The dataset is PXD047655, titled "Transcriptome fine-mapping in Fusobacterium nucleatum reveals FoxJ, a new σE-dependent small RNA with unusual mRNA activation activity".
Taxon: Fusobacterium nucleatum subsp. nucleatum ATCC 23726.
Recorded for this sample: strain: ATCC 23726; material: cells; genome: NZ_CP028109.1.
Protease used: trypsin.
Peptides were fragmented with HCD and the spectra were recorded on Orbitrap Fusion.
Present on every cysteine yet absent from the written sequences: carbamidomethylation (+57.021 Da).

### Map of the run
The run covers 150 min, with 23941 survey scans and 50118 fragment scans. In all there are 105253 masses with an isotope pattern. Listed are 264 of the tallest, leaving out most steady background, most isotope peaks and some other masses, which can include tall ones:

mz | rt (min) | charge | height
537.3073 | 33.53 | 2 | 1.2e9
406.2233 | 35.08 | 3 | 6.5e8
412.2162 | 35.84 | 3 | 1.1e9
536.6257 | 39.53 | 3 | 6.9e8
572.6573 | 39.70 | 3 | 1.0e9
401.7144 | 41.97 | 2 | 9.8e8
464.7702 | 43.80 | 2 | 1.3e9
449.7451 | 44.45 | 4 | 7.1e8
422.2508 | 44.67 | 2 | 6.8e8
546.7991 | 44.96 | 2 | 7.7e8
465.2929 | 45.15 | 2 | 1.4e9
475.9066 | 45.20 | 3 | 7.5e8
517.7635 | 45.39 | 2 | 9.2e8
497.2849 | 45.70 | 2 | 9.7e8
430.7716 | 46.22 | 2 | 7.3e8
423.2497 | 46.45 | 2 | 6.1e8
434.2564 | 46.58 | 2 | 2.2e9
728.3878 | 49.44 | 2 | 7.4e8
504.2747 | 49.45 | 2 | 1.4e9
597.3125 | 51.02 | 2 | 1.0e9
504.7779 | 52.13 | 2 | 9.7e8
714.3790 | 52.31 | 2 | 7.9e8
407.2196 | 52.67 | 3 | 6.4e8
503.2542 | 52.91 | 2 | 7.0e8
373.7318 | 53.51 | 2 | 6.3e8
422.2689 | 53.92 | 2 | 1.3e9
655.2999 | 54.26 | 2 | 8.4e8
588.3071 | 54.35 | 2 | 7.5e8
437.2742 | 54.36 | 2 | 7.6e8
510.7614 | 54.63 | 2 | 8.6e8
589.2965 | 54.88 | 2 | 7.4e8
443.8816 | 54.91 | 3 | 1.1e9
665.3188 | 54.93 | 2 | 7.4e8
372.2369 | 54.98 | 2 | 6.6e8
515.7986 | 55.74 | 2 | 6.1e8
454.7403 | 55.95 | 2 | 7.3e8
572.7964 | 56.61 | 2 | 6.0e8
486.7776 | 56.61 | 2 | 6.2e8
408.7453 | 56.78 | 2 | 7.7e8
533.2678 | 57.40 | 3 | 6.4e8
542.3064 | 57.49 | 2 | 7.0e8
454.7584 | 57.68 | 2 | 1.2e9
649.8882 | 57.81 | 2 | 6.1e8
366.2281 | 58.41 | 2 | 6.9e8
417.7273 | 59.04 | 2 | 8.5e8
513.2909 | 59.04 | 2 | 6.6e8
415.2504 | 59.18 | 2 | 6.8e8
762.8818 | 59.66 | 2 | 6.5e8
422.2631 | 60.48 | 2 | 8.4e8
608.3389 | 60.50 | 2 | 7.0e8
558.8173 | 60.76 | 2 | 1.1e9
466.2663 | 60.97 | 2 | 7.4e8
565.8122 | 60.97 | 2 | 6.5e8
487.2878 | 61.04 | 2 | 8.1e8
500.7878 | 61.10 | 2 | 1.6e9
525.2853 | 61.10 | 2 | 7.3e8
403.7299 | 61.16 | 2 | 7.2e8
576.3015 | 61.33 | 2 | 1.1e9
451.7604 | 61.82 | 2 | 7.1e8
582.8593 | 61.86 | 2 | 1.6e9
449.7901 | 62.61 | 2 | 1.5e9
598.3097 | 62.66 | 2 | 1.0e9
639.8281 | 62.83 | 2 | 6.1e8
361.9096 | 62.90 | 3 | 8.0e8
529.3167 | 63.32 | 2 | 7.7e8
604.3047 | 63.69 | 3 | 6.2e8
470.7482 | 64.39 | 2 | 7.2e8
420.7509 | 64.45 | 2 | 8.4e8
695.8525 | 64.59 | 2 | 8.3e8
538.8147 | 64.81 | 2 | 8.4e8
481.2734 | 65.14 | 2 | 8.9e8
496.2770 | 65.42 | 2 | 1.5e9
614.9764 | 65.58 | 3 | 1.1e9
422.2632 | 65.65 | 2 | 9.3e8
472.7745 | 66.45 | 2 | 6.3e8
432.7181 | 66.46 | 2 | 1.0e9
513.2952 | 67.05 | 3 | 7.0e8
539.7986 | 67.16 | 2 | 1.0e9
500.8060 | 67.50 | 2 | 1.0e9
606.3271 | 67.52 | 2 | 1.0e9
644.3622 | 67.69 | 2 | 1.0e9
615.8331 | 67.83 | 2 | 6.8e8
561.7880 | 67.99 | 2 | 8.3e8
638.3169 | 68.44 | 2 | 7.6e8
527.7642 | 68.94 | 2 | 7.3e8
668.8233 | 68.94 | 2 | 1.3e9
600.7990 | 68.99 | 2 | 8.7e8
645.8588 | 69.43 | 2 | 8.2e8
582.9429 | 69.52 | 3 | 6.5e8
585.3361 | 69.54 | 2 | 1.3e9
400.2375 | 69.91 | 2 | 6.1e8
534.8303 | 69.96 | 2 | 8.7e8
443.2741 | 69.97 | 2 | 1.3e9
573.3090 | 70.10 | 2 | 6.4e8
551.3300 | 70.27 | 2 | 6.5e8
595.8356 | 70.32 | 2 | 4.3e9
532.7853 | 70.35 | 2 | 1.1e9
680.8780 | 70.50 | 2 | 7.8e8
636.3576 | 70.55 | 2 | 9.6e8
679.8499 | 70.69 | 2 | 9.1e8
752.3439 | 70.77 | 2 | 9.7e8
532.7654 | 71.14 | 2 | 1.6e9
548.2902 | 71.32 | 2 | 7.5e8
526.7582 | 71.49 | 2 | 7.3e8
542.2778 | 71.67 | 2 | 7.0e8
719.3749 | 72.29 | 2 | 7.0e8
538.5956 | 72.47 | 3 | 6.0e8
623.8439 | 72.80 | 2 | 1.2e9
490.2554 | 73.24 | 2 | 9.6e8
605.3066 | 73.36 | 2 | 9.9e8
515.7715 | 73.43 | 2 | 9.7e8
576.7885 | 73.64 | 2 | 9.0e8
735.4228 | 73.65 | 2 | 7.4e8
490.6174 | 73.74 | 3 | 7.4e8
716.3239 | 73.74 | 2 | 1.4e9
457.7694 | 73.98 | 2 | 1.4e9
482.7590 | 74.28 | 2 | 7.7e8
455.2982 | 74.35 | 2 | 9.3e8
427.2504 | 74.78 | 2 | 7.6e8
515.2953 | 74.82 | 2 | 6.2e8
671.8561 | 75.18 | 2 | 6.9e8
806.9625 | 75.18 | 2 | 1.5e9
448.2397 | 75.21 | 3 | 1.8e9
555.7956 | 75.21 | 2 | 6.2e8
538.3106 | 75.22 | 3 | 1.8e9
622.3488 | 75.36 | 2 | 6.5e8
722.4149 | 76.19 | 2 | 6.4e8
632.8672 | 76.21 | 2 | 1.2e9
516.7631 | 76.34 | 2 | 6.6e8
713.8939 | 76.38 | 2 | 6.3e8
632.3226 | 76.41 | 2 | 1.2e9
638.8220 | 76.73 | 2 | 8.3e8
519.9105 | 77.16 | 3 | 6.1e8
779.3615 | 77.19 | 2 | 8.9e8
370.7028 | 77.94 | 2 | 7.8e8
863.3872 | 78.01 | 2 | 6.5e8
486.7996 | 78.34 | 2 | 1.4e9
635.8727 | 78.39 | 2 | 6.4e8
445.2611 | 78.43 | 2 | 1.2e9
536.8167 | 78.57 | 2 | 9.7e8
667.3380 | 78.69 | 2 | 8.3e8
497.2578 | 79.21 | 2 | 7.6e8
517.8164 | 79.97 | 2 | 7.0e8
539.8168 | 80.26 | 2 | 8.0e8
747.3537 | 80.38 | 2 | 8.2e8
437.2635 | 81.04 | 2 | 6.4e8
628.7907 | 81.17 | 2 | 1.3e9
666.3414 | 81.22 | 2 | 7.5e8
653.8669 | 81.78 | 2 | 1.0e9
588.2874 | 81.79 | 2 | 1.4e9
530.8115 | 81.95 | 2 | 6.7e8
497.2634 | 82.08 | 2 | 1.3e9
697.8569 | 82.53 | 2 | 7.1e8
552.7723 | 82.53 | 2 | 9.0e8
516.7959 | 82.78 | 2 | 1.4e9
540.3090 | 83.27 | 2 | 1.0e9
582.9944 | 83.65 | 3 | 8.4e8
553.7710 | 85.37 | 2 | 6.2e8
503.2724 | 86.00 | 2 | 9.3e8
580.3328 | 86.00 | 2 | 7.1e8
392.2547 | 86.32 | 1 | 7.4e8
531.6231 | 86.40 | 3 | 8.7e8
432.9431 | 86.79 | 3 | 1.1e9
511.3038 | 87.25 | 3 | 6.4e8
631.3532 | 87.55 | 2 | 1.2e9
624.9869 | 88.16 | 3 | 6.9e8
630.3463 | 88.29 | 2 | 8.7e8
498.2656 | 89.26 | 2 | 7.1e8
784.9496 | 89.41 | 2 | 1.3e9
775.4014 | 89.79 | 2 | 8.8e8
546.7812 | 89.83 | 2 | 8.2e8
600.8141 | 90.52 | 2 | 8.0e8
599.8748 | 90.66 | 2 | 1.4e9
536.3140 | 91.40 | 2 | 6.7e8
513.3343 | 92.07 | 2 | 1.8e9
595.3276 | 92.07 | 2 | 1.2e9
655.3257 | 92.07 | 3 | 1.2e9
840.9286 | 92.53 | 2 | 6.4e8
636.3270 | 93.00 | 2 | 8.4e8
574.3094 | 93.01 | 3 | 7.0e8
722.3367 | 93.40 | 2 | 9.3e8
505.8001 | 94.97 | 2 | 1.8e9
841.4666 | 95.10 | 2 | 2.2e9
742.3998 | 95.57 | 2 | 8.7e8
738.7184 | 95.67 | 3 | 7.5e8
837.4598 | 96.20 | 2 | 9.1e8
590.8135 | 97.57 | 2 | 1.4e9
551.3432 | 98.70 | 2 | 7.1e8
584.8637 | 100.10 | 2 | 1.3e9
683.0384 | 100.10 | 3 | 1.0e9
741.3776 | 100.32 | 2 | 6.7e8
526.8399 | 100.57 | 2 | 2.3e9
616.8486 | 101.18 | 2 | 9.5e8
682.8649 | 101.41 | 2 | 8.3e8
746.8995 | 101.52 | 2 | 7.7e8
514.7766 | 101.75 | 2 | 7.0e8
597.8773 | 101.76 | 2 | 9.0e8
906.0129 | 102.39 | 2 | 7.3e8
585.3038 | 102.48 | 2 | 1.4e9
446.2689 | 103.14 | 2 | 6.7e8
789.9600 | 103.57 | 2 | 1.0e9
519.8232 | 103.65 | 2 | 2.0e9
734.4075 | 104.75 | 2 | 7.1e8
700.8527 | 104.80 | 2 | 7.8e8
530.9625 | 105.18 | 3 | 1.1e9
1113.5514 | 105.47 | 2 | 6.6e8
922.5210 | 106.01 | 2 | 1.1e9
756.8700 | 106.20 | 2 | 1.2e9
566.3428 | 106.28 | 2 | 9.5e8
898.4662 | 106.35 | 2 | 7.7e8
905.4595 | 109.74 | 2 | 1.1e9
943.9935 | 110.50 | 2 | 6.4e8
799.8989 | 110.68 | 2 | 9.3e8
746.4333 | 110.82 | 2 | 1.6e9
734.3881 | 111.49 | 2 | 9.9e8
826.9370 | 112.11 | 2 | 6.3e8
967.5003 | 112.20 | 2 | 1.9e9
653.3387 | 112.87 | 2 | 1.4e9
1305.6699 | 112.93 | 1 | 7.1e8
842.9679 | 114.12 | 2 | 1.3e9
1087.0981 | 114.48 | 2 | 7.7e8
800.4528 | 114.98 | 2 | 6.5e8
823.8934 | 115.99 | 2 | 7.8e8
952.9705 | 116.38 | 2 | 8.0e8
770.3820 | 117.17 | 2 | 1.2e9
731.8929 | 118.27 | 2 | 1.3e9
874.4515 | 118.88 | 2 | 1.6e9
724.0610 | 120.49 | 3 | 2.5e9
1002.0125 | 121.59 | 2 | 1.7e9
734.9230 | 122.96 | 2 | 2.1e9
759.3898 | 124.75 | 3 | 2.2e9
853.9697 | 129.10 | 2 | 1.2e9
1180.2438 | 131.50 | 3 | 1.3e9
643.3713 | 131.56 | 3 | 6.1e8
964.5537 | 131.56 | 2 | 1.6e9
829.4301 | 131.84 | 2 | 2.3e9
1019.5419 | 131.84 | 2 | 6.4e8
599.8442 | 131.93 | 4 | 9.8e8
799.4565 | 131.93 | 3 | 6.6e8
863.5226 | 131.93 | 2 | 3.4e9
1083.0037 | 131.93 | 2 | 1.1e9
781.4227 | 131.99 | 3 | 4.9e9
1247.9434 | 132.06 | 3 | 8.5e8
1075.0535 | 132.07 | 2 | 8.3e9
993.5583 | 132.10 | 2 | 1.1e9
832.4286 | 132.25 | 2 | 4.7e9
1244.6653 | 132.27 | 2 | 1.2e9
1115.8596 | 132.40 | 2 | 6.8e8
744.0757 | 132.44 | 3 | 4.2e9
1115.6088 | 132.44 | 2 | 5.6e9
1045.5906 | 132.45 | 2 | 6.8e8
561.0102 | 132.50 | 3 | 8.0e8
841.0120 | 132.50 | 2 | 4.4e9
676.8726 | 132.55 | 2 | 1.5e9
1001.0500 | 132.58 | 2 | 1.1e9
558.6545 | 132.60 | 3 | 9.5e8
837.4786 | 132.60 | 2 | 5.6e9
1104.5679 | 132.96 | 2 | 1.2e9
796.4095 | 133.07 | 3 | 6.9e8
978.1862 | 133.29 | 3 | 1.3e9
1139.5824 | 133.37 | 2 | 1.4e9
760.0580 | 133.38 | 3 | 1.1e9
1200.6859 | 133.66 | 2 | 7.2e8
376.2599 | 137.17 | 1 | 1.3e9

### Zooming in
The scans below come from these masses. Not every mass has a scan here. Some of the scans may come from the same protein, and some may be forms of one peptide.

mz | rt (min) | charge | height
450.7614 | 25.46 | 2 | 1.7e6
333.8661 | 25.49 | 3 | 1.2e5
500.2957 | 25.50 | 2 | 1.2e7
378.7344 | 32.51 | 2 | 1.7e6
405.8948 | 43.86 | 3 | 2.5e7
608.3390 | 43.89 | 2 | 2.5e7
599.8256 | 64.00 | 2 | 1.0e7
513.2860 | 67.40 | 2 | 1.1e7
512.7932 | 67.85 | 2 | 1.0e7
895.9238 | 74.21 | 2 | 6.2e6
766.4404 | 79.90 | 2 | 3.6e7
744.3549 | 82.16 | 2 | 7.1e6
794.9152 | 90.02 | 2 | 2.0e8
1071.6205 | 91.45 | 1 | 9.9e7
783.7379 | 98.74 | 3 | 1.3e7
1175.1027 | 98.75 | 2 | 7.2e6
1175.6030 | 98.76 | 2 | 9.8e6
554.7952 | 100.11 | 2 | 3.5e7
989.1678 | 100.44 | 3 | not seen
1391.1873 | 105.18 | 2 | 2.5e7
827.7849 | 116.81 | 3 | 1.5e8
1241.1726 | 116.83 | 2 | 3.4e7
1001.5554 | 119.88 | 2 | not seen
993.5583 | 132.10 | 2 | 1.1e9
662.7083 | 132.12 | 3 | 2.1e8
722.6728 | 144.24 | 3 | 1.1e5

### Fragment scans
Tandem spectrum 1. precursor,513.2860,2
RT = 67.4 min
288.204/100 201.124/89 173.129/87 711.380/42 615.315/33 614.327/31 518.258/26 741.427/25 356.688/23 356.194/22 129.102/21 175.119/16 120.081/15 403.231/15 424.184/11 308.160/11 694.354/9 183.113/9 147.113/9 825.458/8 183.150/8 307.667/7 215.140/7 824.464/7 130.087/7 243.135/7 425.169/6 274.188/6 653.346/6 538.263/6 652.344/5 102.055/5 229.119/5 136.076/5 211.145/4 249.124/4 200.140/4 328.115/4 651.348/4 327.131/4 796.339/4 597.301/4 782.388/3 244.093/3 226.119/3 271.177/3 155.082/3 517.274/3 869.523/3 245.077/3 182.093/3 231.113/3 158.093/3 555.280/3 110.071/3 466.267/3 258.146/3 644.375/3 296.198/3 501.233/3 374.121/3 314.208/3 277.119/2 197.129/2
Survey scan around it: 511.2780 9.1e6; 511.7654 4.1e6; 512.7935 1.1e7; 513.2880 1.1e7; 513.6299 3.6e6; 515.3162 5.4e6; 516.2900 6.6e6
Leading candidate: SILPPNDIR with an M+1 precursor
Posterior probability: 0.80
Close rivals: SILPPN(+0.98)DIR, probability 0.10
Either deamidation, or the instrument picked a heavier isotope.
Protein: SPFH/Band 7/PHB domain protein (HMPREF0397_1662, D5REM7)
Annotation, taking the likeliest candidate: y(1)-NH3 at 158.093, a(2) at 173.129, y(1) at 175.119, b(2)-H2O at 183.113, int LP-CO at 183.150, b(2) at 201.124, int LP at 211.145, int DI at 229.119, y(2)-NH3 at 271.177, y(2) at 288.204, b(3)-H2O at 296.198, y(5)++ at 307.667, b(3) at 314.208, int PND at 327.131, y(6)++ at 356.194, y(3) at 403.231, int PPND at 424.184, y(4) at 517.274, y(5)-NH3 at 597.301, y(5) at 614.327, y(6)-NH3 at 694.354, y(6) at 711.380, y(7) at 824.464

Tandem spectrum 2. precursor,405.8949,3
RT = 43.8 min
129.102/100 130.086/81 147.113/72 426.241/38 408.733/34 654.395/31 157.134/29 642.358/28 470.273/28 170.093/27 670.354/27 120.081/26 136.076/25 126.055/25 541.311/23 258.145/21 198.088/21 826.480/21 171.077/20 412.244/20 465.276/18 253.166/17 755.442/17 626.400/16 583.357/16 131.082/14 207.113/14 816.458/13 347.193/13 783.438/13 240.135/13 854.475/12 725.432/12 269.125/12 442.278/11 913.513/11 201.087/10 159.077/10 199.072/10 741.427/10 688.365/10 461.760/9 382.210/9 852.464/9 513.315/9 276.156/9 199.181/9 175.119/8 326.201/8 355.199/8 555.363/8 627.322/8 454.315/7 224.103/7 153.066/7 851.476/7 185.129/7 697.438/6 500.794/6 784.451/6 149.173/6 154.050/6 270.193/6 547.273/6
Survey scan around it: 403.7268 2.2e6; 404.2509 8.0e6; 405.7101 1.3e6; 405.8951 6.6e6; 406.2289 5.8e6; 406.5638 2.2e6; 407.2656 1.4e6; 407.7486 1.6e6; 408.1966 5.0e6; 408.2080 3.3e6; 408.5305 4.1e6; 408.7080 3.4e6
Leading candidate: QSAILRAEAEK
Posterior probability: 0.99
Protein: SPFH/Band 7/PHB domain protein (HMPREF0397_1662, D5REM7)
Annotation: y(1)-H2O at 129.102, y(1)-NH3 at 130.086, y(1) at 147.113, b(2)-H2O at 198.088, b(2)-NH3 at 199.072, y(2)-H2O at 258.145, b(3)-H2O at 269.125, y(2) at 276.156, b(6)-H2O++ at 326.201, y(3) at 347.193, b(4)-H2O at 382.210, y(7)++ at 408.733, b(8)-H2O++ at 426.241, int AILR at 454.315, b(9)-H2O++ at 461.760, y(8)++ at 465.276, int LRAE at 470.273, y(9)++ at 500.794, y(5) at 547.273, y(7) at 816.458, b(8)-H2O at 851.476, b(8)-NH3 at 852.464

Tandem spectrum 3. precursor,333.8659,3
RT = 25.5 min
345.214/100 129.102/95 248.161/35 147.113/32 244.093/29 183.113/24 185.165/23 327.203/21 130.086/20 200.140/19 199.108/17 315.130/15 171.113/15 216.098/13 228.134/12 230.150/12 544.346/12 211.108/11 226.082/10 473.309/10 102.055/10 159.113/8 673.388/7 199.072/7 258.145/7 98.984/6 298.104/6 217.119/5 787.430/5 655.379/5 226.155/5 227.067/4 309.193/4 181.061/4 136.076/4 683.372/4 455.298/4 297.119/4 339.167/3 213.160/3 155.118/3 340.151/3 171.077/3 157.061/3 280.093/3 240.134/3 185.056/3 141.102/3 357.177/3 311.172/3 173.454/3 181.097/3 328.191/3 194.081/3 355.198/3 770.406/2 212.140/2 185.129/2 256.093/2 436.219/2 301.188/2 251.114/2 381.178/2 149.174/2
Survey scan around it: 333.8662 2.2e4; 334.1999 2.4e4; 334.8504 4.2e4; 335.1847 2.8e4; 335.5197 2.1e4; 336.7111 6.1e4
Leading candidate: VLNEAKPTK
Posterior probability: 0.99
Protein: SPFH/Band 7/PHB domain protein (HMPREF0397_1662, D5REM7)
Annotation: E immonium at 102.055, y(1)-H2O at 129.102, y(1)-NH3 at 130.086, y(1) at 147.113, int PT-CO at 171.113, int PT-H2O at 181.097, a(2) at 185.165, int PT at 199.108, int AK at 200.140, b(2) at 213.160, int NE-CO at 216.098, int NE-H2O at 226.082, int KP at 226.155, int LN at 228.134, y(2)-H2O at 230.150, int NE at 244.093, y(2) at 248.161, int NEA-H2O at 297.119, b(3)-H2O at 309.193, int NEA at 315.130, b(3) at 327.203, b(6)++ at 328.191, int LNE-H2O at 339.167, y(3) at 345.214, int LNE at 357.177, y(4)-H2O at 455.298, y(4) at 473.309, y(5) at 544.346, b(6) at 655.379, y(6) at 673.388, y(7)-NH3 at 770.406, y(7) at 787.430

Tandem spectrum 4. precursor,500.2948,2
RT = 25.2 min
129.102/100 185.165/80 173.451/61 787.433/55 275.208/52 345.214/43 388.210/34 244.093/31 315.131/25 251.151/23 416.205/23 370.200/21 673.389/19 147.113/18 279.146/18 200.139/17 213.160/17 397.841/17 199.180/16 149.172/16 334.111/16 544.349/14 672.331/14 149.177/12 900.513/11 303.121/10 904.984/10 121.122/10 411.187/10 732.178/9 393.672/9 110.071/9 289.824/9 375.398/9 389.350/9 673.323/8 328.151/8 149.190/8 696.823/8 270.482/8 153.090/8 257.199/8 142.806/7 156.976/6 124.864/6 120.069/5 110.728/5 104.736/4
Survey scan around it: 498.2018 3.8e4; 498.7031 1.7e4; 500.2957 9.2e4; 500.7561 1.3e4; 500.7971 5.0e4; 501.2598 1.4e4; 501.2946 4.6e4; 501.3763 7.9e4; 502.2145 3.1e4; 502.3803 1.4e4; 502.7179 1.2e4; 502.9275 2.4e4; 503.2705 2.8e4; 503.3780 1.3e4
The same neutral mass as scan 3, at another charge and at about the same time. Shared peaks include scan 3's b(2), y(1), y(3), y(5), y(6) and y(7).
Leading candidate: VLNEAKPTK
Posterior probability: 0.99
Protein: SPFH/Band 7/PHB domain protein (HMPREF0397_1662, D5REM7)
Annotation: y(1)-H2O at 129.102, y(1) at 147.113, a(2) at 185.165, b(2) at 213.160, int NEA at 315.131, y(3) at 345.214, y(5) at 544.349, y(6) at 673.389, y(7) at 787.433, y(8) at 900.513

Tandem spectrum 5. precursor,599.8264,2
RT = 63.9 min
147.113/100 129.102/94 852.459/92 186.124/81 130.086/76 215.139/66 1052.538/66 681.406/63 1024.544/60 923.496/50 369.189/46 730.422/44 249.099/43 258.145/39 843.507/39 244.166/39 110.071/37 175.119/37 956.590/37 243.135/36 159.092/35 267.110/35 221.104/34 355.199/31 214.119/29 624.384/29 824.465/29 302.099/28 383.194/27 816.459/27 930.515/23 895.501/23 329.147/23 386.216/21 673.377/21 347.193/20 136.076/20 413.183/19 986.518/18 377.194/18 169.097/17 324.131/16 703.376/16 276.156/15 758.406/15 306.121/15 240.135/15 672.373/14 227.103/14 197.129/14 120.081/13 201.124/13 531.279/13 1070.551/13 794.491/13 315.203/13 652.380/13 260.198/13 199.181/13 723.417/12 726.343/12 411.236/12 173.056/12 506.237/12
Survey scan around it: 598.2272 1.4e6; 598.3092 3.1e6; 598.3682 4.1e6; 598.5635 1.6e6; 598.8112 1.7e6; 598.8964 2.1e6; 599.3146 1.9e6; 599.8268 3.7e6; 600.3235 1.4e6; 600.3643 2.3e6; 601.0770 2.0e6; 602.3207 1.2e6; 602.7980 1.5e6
Against scan 2, this peptide measures about 17.02 Da lighter. The peaks in common include scan 2's y(1), y(2), y(3) and y(7).
Leading candidate: (-17.03)-QSAILRAEAEK
Posterior probability: 0.99
Protein: SPFH/Band 7/PHB domain protein (HMPREF0397_1662, D5REM7)
Annotation: y(1)-H2O at 129.102, y(1)-NH3 at 130.086, y(1) at 147.113, y(2)-H2O at 258.145, y(2) at 276.156, y(3) at 347.193, a(4) at 355.199, b(4) at 383.194, a(6) at 624.384, b(6) at 652.380, y(6) at 703.376, b(7) at 723.417, y(7) at 816.459, a(8) at 824.465, b(8) at 852.459, a(9) at 895.501, b(9) at 923.496, a(10) at 1024.544, b(10) at 1052.538
Probably co-isolated: NVDILNSEAPK (2+), giving b(2) at 214.119, y(2) at 244.166, y(3) at 315.203, b(3) at 329.147, y(5) at 531.279, y(7) at 758.406, y(9) at 986.518

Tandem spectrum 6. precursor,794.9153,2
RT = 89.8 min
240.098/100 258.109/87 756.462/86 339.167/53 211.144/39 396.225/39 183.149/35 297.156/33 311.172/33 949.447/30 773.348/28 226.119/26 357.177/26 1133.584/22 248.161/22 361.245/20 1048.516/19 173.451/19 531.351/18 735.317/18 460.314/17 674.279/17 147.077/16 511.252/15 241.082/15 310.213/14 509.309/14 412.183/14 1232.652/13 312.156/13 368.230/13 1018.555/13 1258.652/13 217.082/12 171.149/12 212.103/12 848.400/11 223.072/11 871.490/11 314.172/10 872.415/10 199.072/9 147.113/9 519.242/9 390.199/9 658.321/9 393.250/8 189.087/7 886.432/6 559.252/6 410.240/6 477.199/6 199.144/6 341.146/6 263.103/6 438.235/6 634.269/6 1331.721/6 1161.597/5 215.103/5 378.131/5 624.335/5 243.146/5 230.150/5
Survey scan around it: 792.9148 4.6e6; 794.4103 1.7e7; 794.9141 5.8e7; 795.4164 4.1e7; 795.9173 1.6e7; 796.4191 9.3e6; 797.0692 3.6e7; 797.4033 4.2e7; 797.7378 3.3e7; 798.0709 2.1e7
Leading candidate: EQVVDFDPQAVITK
Posterior probability: 0.99
Protein: SPFH/Band 7/PHB domain protein (HMPREF0397_1662, D5REM7)
Annotation: y(1) at 147.113, int VV-CO at 171.149, int VV at 199.144, int VD at 215.103, int PQ at 226.119, y(2)-H2O at 230.150, b(2)-H2O at 240.098, b(2)-NH3 at 241.082, y(2) at 248.161, b(2) at 258.109, int DF at 263.103, int PQA at 297.156, int VVD at 314.172, b(3)-H2O at 339.167, int DPQ at 341.146, b(3) at 357.177, y(3) at 361.245, int DFD at 378.131, int PQAV at 396.225, int DPQA at 412.183, b(4)-H2O at 438.235, y(4) at 460.314, int VDFD at 477.199, int PQAVI at 509.309, y(5) at 531.351, y(7) at 756.462, y(8) at 871.490, y(9) at 1018.555, y(10) at 1133.584, y(11) at 1232.652, y(12) at 1331.721
Probably co-isolated: DTLPLVTITDENEK (2+), giving b(2) at 217.082, y(3) at 390.199, y(4) at 519.242, y(5) at 634.269, y(6) at 735.317, y(7) at 848.400, y(8) at 949.447, y(9) at 1048.516, y(10) at 1161.597, y(11) at 1258.652

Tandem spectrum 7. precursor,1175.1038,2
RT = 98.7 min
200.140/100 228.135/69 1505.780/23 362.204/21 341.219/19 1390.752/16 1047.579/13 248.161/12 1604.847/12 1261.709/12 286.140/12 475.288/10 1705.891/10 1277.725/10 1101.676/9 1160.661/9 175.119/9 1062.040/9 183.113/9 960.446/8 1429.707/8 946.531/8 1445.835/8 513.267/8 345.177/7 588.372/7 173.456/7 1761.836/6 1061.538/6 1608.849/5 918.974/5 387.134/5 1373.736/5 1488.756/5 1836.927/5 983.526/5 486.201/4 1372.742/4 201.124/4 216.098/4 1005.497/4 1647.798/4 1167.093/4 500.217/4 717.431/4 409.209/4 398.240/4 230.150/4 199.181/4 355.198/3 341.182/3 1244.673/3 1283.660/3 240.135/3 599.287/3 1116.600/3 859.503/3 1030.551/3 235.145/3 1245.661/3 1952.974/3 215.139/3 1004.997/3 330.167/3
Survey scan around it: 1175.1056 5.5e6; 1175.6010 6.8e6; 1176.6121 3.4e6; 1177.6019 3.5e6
Leading candidate: NIIGDMTVDETLTSRDIINTK
Posterior probability: 0.99
Protein: SPFH/Band 7/PHB domain protein (HMPREF0397_1662, D5REM7)
Annotation: int TV-H2O at 183.113, a(2) at 200.140, int TV at 201.124, int TL at 215.139, int NT at 216.098, b(2) at 228.135, y(2)-H2O at 230.150, y(2) at 248.161, int IGD at 286.140, b(3) at 341.219, y(3)-NH3 at 345.177, y(3) at 362.204, b(4) at 398.240, y(4) at 475.288, b(5) at 513.267, y(5) at 588.372, y(7) at 859.503, y(16)++ at 918.974, y(8) at 946.531, y(18)++ at 1004.997, y(18)++ isotope at 1005.497, y(9)-NH3 at 1030.551, y(9) at 1047.579, y(19)++ at 1061.538, y(19)++ isotope at 1062.040, y(10) at 1160.661, y(11) at 1261.709, y(12)-H2O at 1372.742, y(12)-NH3 at 1373.736, y(12) at 1390.752, y(13)-NH3 at 1488.756, y(13) at 1505.780, y(14) at 1604.847, y(15) at 1705.891, b(16) at 1761.836, y(16) at 1836.927

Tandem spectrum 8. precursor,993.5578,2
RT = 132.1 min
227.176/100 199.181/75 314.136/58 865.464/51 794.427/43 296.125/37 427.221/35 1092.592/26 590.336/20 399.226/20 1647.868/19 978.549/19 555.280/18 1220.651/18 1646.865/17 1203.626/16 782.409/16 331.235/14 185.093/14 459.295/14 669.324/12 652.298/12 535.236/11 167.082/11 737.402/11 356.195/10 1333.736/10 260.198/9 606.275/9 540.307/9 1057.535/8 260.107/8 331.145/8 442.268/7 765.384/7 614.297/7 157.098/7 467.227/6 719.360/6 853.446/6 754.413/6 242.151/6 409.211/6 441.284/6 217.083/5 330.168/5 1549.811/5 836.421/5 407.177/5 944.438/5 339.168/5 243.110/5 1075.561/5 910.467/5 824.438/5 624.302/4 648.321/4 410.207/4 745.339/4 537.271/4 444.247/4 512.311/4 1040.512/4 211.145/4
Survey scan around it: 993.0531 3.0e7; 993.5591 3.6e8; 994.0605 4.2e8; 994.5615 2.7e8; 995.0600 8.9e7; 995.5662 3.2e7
Leading candidate: ILIPSEIQNLAGFMQAIK
Posterior probability: 0.99
Protein: SPFH/Band 7/PHB domain protein (HMPREF0397_1662, D5REM7)
Annotation: int PS-CO at 157.098, int PS-H2O at 167.082, int PS at 185.093, a(2) at 199.181, int IP at 211.145, int SE at 217.083, b(2) at 227.176, int IQ at 242.151, int QN at 243.110, int MQ at 260.107, y(2) at 260.198, int PSE-H2O at 296.125, int PSE at 314.136, int SEI at 330.168, int MQA at 331.145, y(3) at 331.235, int IQN at 356.195, int FMQ at 407.177, int IPSE at 427.221, y(4)-H2O at 441.284, y(4)-NH3 at 442.268, y(4) at 459.295, int PSEIQ at 555.280, y(5) at 590.336, int PSEIQN at 669.324, y(6) at 737.402, y(7) at 794.427, y(8) at 865.464, y(9) at 978.549, y(10)-NH3 at 1075.561, y(10) at 1092.592, y(11)-NH3 at 1203.626, y(11) at 1220.651, y(12) at 1333.736, y(14) at 1549.811, y(15) at 1646.865, y(15) isotope at 1647.868

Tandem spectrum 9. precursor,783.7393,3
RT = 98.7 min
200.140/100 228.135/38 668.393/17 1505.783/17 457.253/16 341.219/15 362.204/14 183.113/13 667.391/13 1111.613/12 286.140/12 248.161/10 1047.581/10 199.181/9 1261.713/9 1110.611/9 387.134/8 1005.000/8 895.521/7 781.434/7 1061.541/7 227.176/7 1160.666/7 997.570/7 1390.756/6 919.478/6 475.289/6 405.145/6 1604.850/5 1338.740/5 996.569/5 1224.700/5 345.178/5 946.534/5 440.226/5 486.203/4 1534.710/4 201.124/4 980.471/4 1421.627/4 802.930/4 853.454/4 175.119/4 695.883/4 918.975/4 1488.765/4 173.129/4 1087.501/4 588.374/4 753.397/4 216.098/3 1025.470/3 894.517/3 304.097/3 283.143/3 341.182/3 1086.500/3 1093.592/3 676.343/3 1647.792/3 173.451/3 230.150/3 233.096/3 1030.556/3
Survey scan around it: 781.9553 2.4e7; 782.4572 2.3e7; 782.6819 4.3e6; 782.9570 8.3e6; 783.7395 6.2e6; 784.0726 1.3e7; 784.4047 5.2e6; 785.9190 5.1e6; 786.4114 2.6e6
Same neutral mass as scan 7, at another charge and at about the same time. Shared peaks include that scan's y(10), y(11), y(12), y(13), y(14), y(16)++, y(18)++ and y(19)++.
Leading candidate: NIIGDMTVDETLTSRDIINTK
Posterior probability: 0.99
Protein: SPFH/Band 7/PHB domain protein (HMPREF0397_1662, D5REM7)
Annotation: int TV-CO at 173.129, int TV-H2O at 183.113, int II-CO at 199.181, a(2) at 200.140, int TV at 201.124, int NT at 216.098, int II at 227.176, b(2) at 228.135, y(2)-H2O at 230.150, int MT at 233.096, y(2) at 248.161, int IGD at 286.140, int GDM at 304.097, b(3) at 341.219, y(3)-NH3 at 345.178, y(3) at 362.204, int GDMT at 405.145, y(4) at 475.289, y(5) at 588.374, y(12)++ at 695.883, y(13)++ at 753.397, y(14)++ at 802.930, y(15)++ at 853.454, y(16)++ at 918.975, y(16)++ isotope at 919.478, y(8) at 946.534, y(18)++ at 1005.000, y(9)-NH3 at 1030.556, y(9) at 1047.581, y(19)++ at 1061.541, y(10) at 1160.666, y(11) at 1261.713, y(12) at 1390.756, y(13)-NH3 at 1488.765, y(13) at 1505.783, y(14) at 1604.850

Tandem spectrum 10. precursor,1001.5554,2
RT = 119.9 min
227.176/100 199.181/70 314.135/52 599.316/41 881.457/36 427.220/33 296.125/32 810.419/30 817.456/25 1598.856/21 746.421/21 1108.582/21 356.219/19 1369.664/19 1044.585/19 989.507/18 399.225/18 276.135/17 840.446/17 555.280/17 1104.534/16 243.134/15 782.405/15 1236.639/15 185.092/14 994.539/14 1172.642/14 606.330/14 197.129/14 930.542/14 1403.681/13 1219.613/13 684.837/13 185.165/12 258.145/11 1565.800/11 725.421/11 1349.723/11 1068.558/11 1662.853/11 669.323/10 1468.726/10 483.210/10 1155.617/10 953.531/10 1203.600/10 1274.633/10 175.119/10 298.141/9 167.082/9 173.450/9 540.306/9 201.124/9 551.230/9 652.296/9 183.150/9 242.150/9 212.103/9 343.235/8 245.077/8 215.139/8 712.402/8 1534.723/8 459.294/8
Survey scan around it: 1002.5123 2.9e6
Against scan 8, the neutral mass is about 16.00 Da heavier. Shared peaks include scan 8's b(2) and y(4). Shifted by that mass: scan 8's y(5) to 606.330, y(7) to 810.419, y(8) to 881.457, y(9) to 994.539, y(10) to 1108.582.
Leading candidate: ILIPSEIQNLAGFM(+15.99)QAIK
Posterior probability: 0.99
Protein: SPFH/Band 7/PHB domain protein (HMPREF0397_1662, D5REM7)
Annotation: a(2) at 199.181, b(2) at 227.176, int LAG at 242.150, int AGF at 276.135, int PSE-H2O at 296.125, int PSE at 314.135, int IPSE at 427.220, y(4) at 459.294, int PSEIQ at 555.280, y(5) at 606.330, int PSEIQN at 669.323, y(7)-CH4SO at 746.421, y(7) at 810.419, y(8)-CH4SO at 817.456, y(8) at 881.457, y(9)-CH4SO at 930.542, y(9) at 994.539, y(10)-CH4SO at 1044.585, y(10) at 1108.582, y(11)-CH4SO at 1172.642, y(11)-NH3 at 1219.613, y(11) at 1236.639, y(12) at 1349.723, y(14) at 1565.800, y(15)-CH4SO at 1598.856, y(15) at 1662.853

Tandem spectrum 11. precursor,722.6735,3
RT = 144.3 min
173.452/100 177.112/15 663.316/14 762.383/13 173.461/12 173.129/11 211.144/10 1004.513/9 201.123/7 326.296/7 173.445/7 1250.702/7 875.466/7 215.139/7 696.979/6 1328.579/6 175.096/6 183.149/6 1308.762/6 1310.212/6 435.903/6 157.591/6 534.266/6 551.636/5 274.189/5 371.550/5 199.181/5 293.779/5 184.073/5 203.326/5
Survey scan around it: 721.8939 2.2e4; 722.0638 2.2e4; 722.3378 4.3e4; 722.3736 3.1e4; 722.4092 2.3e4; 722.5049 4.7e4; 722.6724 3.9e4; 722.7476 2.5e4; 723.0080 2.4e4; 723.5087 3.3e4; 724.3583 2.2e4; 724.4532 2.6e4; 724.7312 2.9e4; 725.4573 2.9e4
Leading candidate: not identified

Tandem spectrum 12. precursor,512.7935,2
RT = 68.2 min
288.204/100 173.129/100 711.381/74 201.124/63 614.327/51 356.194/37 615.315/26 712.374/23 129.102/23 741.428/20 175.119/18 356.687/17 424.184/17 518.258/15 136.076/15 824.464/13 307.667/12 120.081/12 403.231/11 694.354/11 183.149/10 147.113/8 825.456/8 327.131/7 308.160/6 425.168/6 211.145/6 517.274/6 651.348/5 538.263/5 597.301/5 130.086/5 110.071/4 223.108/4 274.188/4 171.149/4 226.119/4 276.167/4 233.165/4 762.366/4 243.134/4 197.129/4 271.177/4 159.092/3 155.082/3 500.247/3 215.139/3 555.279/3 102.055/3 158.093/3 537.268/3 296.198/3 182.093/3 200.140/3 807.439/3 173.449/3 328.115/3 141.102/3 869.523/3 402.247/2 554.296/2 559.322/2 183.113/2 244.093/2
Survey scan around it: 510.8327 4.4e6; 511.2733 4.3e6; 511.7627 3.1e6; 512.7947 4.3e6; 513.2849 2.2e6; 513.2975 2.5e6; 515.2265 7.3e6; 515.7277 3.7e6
Leading candidate: SILPPNDIR
Posterior probability: 0.99
Protein: SPFH/Band 7/PHB domain protein (HMPREF0397_1662, D5REM7)
Annotation: y(1)-NH3 at 158.093, a(2) at 173.129, y(1) at 175.119, b(2)-H2O at 183.113, int LP-CO at 183.149, b(2) at 201.124, int LP at 211.145, y(2)-NH3 at 271.177, y(2) at 288.204, b(3)-H2O at 296.198, y(5)++ at 307.667, int PND at 327.131, y(6)++ at 356.194, y(3) at 403.231, int PPND at 424.184, y(4)-NH3 at 500.247, y(4) at 517.274, int PPNDI at 537.268, y(5)-NH3 at 597.301, y(5) at 614.327, y(6)-NH3 at 694.354, y(6) at 711.381, y(7)-NH3 at 807.439, y(7) at 824.464

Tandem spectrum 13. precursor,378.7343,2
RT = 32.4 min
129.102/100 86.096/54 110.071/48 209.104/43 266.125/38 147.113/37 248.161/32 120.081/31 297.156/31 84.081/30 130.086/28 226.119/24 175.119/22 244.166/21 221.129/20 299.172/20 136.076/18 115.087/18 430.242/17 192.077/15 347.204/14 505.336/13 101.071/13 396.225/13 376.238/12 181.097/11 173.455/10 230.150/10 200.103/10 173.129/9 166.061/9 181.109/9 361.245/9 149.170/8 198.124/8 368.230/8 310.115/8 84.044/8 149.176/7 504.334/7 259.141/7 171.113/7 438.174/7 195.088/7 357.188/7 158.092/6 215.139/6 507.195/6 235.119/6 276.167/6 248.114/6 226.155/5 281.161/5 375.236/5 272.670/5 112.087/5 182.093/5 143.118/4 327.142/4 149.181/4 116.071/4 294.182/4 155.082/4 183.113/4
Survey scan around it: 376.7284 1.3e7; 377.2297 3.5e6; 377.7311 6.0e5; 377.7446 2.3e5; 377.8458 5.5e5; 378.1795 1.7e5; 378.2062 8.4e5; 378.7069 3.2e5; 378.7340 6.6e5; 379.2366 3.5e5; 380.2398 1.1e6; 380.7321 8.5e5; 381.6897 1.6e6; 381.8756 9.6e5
Relative to scan 6, this peptide measures about 832.36 Da lighter. Recurring here: that scan's y(1), y(2) and y(3).
Leading candidate: PQAVITK
Posterior probability: 0.95
Protein: SPFH/Band 7/PHB domain protein (HMPREF0397_1662, D5REM7)
Annotation: Q-NH3 immonium at 84.044, K-NH3 immonium at 84.081, L/I immonium at 86.096, Q immonium at 101.071, y(1)-H2O at 129.102, y(1)-NH3 at 130.086, y(1) at 147.113, a(2) at 198.124, b(2) at 226.119, y(2)-H2O at 230.150, y(2) at 248.161, b(3) at 297.156, int QAV at 299.172, y(3) at 361.245, a(4) at 368.230, b(4) at 396.225

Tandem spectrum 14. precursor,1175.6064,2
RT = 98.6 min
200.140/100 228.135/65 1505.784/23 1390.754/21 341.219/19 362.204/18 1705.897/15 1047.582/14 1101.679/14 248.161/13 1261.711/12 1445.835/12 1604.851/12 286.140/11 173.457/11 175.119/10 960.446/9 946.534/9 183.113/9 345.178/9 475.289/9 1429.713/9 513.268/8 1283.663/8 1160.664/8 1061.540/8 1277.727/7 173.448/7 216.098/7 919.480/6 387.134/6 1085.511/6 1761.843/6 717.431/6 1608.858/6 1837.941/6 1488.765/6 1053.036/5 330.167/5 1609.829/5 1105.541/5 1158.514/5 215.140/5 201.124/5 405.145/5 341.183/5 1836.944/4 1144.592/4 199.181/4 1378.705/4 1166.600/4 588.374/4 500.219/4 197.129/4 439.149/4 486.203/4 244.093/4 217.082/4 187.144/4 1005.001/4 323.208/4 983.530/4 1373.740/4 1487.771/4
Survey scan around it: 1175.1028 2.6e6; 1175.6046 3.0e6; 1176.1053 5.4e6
Leading candidate: NIIGDMTVDETLTSRDIINTK with an M+1 precursor
Posterior probability: 0.99
Protein: SPFH/Band 7/PHB domain protein (HMPREF0397_1662, D5REM7)
Annotation: int TV-H2O at 183.113, int TL-CO at 187.144, int TL-H2O at 197.129, a(2) at 200.140, int TV at 201.124, int TL at 215.140, int NT at 216.098, b(2) at 228.135, y(2) at 248.161, int IGD at 286.140, b(3)-H2O at 323.208, b(3) at 341.219, y(3)-NH3 at 345.178, y(3) at 362.204, int GDMT at 405.145, y(4) at 475.289, b(5) at 513.268, y(5) at 588.374, y(8) at 946.534, y(18)++ at 1005.001, y(9) at 1047.582, y(19)-NH3++ at 1053.036, y(19)++ at 1061.540, y(10) at 1160.664, p-NH3++ at 1166.600, y(11) at 1261.711, y(12)-NH3 at 1373.740, y(12) at 1390.754, y(13)-H2O at 1487.771, y(13)-NH3 at 1488.765, y(13) at 1505.784, y(14) at 1604.851, y(15) at 1705.897, b(16) at 1761.843, y(16) at 1836.944, y(16) isotope at 1837.941

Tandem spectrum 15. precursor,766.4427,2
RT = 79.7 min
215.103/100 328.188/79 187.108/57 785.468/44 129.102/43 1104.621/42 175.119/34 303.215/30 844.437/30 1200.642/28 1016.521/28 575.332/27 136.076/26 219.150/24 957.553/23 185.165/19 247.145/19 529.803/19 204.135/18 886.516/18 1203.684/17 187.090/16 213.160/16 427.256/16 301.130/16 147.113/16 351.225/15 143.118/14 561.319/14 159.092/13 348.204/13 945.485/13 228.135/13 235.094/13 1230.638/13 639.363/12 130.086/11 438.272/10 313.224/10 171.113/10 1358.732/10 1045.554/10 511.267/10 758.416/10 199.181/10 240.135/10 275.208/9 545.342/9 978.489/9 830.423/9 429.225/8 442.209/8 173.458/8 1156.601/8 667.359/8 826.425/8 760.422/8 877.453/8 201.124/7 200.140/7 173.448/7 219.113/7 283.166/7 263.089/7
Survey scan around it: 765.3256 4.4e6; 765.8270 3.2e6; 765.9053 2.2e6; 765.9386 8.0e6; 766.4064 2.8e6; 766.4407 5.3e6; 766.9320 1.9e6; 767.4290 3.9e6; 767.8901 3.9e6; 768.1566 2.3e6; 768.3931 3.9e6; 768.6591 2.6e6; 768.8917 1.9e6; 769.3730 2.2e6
Leading candidate: no reliable match
Seems to contain ions of: DVIVFATPLHYKK (2+), giving y(1) at 147.113, b(2) at 215.103, y(2) at 275.208, b(3) at 328.188, b(4) at 427.256, y(3) at 438.272, y(4) at 575.332, y(6) at 785.468, y(7) at 886.516, y(8) at 957.553, y(9) at 1104.621, y(10) at 1203.684

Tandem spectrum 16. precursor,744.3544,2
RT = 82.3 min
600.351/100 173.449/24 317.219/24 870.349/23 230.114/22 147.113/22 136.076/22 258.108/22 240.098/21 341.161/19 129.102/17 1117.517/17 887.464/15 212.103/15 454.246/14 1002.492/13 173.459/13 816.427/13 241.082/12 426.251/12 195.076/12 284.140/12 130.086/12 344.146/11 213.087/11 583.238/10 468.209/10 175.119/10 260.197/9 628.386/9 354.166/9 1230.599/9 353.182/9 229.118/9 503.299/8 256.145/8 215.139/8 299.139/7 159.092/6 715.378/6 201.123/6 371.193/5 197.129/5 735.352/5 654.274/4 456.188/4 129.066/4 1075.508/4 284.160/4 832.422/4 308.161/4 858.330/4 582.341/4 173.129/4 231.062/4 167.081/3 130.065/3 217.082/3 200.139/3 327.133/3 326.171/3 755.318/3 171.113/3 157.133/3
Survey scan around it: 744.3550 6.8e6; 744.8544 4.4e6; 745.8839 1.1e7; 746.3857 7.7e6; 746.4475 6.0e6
Leading candidate: QELDDATDPWGIK
Posterior probability: 0.99
Protein: SPFH/Band 7/PHB domain protein (HMPREF0397_1662, D5REM7)
Annotation: y(1)-H2O at 129.102, y(1)-NH3 at 130.086, y(1) at 147.113, W immonium at 159.092, int GI at 171.113, int LD-CO at 201.123, int DP at 213.087, int TD at 217.082, int LD at 229.118, a(2) at 230.114, int DD at 231.062, b(2)-H2O at 240.098, b(2)-NH3 at 241.082, int PW-CO at 256.145, b(2) at 258.108, y(2) at 260.197, int PW at 284.140, y(3) at 317.219, int PWG at 341.161, int LDD at 344.146, b(3)-H2O at 353.182, b(3)-NH3 at 354.166, b(3) at 371.193, int PWGI at 454.246, int DPWG at 456.188, b(4)-H2O at 468.209, y(4) at 503.299, b(5)-H2O at 583.238, y(5) at 600.351, b(6)-H2O at 654.274, y(6) at 715.378, p-H2O++ at 735.352, b(7)-H2O at 755.318, y(7) at 816.427, b(8)-H2O at 870.349, y(8) at 887.464, y(9) at 1002.492, y(10) at 1117.517, y(11) at 1230.599

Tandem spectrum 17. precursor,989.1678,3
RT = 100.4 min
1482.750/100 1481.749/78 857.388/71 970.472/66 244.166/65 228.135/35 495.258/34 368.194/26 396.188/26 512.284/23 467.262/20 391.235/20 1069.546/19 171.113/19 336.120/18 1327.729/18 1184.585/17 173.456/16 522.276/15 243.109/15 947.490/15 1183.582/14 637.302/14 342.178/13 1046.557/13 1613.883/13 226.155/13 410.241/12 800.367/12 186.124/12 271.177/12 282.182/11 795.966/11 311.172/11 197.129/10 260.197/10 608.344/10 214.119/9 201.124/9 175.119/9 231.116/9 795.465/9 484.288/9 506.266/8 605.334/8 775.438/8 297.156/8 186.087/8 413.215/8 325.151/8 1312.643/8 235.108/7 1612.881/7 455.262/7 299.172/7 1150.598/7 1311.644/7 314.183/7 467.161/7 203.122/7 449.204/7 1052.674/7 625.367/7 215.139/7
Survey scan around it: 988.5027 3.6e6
Leading candidate: not identified

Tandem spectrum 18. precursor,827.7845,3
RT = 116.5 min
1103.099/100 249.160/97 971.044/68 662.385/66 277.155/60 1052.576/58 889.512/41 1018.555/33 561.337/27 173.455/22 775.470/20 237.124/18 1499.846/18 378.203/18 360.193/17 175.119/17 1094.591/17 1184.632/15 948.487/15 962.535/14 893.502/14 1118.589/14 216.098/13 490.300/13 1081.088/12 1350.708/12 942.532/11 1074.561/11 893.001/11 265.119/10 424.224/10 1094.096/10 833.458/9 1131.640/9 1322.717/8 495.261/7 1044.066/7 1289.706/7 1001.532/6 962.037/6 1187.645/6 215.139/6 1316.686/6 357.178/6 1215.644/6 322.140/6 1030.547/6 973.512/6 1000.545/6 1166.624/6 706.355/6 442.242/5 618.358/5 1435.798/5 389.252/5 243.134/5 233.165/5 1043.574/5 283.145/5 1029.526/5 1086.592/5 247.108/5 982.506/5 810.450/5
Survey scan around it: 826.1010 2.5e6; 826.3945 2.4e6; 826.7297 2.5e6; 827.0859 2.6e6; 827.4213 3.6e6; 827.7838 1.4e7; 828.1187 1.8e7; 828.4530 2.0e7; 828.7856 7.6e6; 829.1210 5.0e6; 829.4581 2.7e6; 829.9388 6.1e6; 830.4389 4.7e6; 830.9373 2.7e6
Leading candidate: LYTYGVERPLSAIENLTATTLR
Posterior probability: 0.99
Protein: SPFH/Band 7/PHB domain protein (HMPREF0397_1662, D5REM7)
Annotation: y(1) at 175.119, int LT at 215.139, int YT-CO at 237.124, int IE at 243.134, int YT-H2O at 247.108, a(2) at 249.160, int YT at 265.119, b(2) at 277.155, int TYG at 322.140, int IEN at 357.178, b(3)-H2O at 360.193, b(3) at 378.203, y(3) at 389.252, int GVER at 442.242, y(4) at 490.300, y(5) at 561.337, y(6) at 662.385, y(7) at 775.470, y(8) at 889.512, y(16)++ at 893.001, y(16)++ isotope at 893.502, y(17)++ at 942.532, y(18)-H2O++ at 962.037, y(18)-NH3++ at 962.535, y(18)++ at 971.044, b(8) at 982.506, y(9)-H2O at 1000.545, y(9)-NH3 at 1001.532, y(9) at 1018.555, y(19)-H2O++ at 1043.574, y(19)-NH3++ at 1044.066, y(19)++ at 1052.576, y(20)-H2O++ at 1094.096, y(20)-NH3++ at 1094.591, y(20)++ at 1103.099, y(10) at 1131.640, y(21)++ at 1184.632, y(12) at 1289.706, a(12) at 1322.717, b(12) at 1350.708, y(14) at 1499.846

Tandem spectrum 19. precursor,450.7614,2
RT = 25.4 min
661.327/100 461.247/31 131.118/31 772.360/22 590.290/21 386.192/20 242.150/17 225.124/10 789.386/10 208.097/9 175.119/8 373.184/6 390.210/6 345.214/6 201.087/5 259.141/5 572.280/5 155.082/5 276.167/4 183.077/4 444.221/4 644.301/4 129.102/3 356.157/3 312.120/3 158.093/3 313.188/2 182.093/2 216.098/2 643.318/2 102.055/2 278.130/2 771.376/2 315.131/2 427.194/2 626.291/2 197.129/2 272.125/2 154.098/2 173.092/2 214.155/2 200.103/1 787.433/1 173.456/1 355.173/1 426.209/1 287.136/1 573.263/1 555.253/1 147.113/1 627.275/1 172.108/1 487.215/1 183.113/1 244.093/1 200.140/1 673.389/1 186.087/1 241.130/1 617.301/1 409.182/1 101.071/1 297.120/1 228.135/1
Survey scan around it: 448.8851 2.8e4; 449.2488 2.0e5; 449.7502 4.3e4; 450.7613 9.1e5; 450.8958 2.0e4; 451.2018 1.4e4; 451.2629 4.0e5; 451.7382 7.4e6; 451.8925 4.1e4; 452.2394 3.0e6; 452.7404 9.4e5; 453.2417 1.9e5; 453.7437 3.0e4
Leading candidate: LNEAKPTK
Posterior probability: 0.35
Protein: SPFH/Band 7/PHB domain protein (HMPREF0397_1662, D5REM7), if the peptide is right
Annotation: E immonium at 102.055, y(1)-H2O at 129.102, y(1) at 147.113, a(2) at 200.140, b(2) at 228.135, y(3) at 345.214, y(6) at 673.389, y(7) at 787.433

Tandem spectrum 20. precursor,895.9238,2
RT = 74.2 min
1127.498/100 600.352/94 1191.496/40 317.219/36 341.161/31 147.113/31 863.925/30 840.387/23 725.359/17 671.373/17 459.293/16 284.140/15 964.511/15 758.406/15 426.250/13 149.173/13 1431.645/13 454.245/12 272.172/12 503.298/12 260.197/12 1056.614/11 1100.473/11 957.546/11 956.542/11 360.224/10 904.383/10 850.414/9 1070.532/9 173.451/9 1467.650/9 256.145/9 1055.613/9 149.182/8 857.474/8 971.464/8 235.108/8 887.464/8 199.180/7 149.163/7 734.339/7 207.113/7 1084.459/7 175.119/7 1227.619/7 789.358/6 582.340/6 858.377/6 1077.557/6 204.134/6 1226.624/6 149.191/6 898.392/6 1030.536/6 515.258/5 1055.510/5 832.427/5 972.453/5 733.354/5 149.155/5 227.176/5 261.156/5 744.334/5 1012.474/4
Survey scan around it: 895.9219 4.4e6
Relative to scan 16, this peptide measures about 303.14 Da heavier. Shared peaks include that scan's y(1), y(2), y(3), y(4), y(5) and y(8).
Leading candidate: M(+15.99)RQELDDATDPWGIK
Posterior probability: 0.99
Protein: SPFH/Band 7/PHB domain protein (HMPREF0397_1662, D5REM7)
Annotation: y(1) at 147.113, y(2) at 260.197, y(3) at 317.219, int PWG at 341.161, int PWGI at 454.245, y(4) at 503.298, y(5) at 600.352, b(6)-CH4SO at 725.359, b(6) at 789.358, b(7)-CH4SO at 840.387, p-CH4SO++ at 863.925, y(8) at 887.464, b(7) at 904.383, b(9)-CH4SO at 1012.474, b(10)-CH4SO at 1127.498, b(10) at 1191.496, b(13)-CH4SO at 1467.650

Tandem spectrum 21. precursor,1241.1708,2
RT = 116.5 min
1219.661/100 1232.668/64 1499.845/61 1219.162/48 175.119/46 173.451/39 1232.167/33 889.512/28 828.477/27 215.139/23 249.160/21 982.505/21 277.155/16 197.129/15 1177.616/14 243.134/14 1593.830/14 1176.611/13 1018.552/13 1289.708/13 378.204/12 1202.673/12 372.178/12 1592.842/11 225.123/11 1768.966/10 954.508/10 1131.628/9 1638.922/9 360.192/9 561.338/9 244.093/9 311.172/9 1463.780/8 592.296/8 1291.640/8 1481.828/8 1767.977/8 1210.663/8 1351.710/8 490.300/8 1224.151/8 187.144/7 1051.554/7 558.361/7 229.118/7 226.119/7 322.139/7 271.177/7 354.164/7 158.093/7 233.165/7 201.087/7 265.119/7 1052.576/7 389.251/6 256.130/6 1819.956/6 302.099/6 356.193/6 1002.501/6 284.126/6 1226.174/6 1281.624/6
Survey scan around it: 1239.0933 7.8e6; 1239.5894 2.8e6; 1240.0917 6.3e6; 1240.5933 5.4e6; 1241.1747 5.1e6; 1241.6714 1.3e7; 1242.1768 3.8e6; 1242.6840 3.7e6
The same neutral mass as scan 18, at another charge and at about the same time. Recurring here: scan 18's y(4), y(5), y(8), y(9), y(10), y(12), y(14) and y(19)++.
Leading candidate: LYTYGVERPLSAIENLTATTLR
Posterior probability: 0.99
Protein: SPFH/Band 7/PHB domain protein (HMPREF0397_1662, D5REM7)
Annotation: y(1)-NH3 at 158.093, y(1) at 175.119, int LT-CO at 187.144, int LT-H2O at 197.129, int LT at 215.139, int IE-H2O at 225.123, int VE at 229.118, int IE at 243.134, int EN at 244.093, a(2) at 249.160, int YT at 265.119, y(2)-NH3 at 271.177, b(2) at 277.155, int TYG at 322.139, b(3)-H2O at 360.192, b(3) at 378.204, y(3) at 389.251, y(4) at 490.300, y(5) at 561.338, y(15)++ at 828.477, y(8) at 889.512, a(8) at 954.508, b(8) at 982.505, y(9) at 1018.552, y(19)++ at 1052.576, y(10) at 1131.628, y(11) at 1202.673, p-H2O++ at 1232.167, p-NH3++ at 1232.668, y(12) at 1289.708, b(13) at 1463.780, y(14)-H2O at 1481.828, y(14) at 1499.845, b(14) at 1592.842, y(15)-NH3 at 1638.922, y(16)-NH3 at 1767.977, y(16)-NH3 isotope at 1768.966, b(16) at 1819.956

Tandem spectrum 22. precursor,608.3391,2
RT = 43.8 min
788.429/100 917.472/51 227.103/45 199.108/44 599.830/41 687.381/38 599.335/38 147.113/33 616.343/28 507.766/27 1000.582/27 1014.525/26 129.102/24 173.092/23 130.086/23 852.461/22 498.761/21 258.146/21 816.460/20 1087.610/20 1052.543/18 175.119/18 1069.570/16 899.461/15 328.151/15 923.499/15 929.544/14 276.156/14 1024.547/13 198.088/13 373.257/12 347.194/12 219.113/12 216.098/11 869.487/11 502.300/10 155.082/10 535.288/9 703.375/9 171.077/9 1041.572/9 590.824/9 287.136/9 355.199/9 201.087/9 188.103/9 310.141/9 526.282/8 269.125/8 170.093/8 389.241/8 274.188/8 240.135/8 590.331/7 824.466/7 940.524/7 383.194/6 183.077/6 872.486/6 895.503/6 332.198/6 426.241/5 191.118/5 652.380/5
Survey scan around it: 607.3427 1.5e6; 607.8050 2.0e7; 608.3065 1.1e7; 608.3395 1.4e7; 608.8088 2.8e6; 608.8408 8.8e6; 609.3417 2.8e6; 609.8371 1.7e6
The same neutral mass as scan 2, in a different charge state and at about the same time. The peaks in common include that scan's y(1), y(2), y(3) and y(7).
Leading candidate: QSAILRAEAEK
Posterior probability: 0.99
Protein: SPFH/Band 7/PHB domain protein (HMPREF0397_1662, D5REM7)
Annotation: y(1)-H2O at 129.102, y(1)-NH3 at 130.086, y(1) at 147.113, a(2) at 188.103, b(2)-H2O at 198.088, b(2) at 216.098, y(2)-H2O at 258.146, b(3)-H2O at 269.125, y(2) at 276.156, b(3) at 287.136, y(3) at 347.194, b(4)-NH3 at 383.194, b(8)-H2O++ at 426.241, b(10)-H2O++ at 526.282, b(10)++ at 535.288, p-H2O++ at 599.335, p-NH3++ at 599.830, b(6)-NH3 at 652.380, y(6) at 703.375, y(7) at 816.460, b(8)-NH3 at 852.461, b(8) at 869.487, b(9)-NH3 at 923.499, y(8) at 929.544, b(9) at 940.524, y(9) at 1000.582, a(10) at 1041.572, b(10)-NH3 at 1052.543, b(10) at 1069.570, y(10) at 1087.610
Probably co-isolated: EAPETANEVVR (2+), giving y(1) at 175.119, b(2) at 201.087, y(2) at 274.188, y(3) at 373.257, y(4) at 502.300, y(5) at 616.343, y(6) at 687.381, y(7) at 788.429, y(8) at 917.472, y(9) at 1014.525

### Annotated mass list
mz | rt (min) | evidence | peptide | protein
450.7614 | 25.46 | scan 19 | LNEAKPTK (only a guess) | SPFH/Band 7/PHB domain protein (D5REM7), if the peptide is right
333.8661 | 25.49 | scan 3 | VLNEAKPTK | SPFH/Band 7/PHB domain protein (D5REM7)
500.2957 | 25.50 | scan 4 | VLNEAKPTK | SPFH/Band 7/PHB domain protein (D5REM7)
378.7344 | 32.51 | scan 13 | PQAVITK | SPFH/Band 7/PHB domain protein (D5REM7)
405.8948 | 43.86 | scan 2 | QSAILRAEAEK | SPFH/Band 7/PHB domain protein (D5REM7)
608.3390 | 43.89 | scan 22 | QSAILRAEAEK | SPFH/Band 7/PHB domain protein (D5REM7)
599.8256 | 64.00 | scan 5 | (-17.03)-QSAILRAEAEK | SPFH/Band 7/PHB domain protein (D5REM7)
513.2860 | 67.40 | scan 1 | SILPPNDIR with an M+1 precursor (uncertain) | SPFH/Band 7/PHB domain protein (D5REM7)
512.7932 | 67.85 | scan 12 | SILPPNDIR | SPFH/Band 7/PHB domain protein (D5REM7)
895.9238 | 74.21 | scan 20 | M(+15.99)RQELDDATDPWGIK | SPFH/Band 7/PHB domain protein (D5REM7)
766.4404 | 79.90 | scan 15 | unknown | -
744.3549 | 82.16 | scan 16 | QELDDATDPWGIK | SPFH/Band 7/PHB domain protein (D5REM7)
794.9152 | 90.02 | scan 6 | EQVVDFDPQAVITK | SPFH/Band 7/PHB domain protein (D5REM7)
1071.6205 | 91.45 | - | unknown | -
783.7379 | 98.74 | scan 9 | NIIGDMTVDETLTSRDIINTK | SPFH/Band 7/PHB domain protein (D5REM7)
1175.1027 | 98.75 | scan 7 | NIIGDMTVDETLTSRDIINTK | SPFH/Band 7/PHB domain protein (D5REM7)
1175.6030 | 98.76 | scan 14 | NIIGDMTVDETLTSRDIINTK with an M+1 precursor | SPFH/Band 7/PHB domain protein (D5REM7)
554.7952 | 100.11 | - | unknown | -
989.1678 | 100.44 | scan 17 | unknown | -
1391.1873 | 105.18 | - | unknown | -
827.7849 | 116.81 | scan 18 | LYTYGVERPLSAIENLTATTLR | SPFH/Band 7/PHB domain protein (D5REM7)
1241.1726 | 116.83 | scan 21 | LYTYGVERPLSAIENLTATTLR | SPFH/Band 7/PHB domain protein (D5REM7)
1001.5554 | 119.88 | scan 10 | ILIPSEIQNLAGFM(+15.99)QAIK | SPFH/Band 7/PHB domain protein (D5REM7)
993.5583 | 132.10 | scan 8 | ILIPSEIQNLAGFMQAIK | SPFH/Band 7/PHB domain protein (D5REM7)
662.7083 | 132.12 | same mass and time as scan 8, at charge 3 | ILIPSEIQNLAGFMQAIK | SPFH/Band 7/PHB domain protein (D5REM7)
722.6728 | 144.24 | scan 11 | unknown | -

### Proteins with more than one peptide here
- Scans 1, 2, 3, 4, 5, 6, 7, 8, 9, 10, 12, 13, 14, 16, 18, 20, 21 and 22: 10 peptides of SPFH/Band 7/PHB domain protein (HMPREF0397_1662, D5REM7). These scans cover residues 65-78, 98-155, 163-171, 207-217, 244-252 and 274-291 of its 294 residues. Scan 19 may belong here too.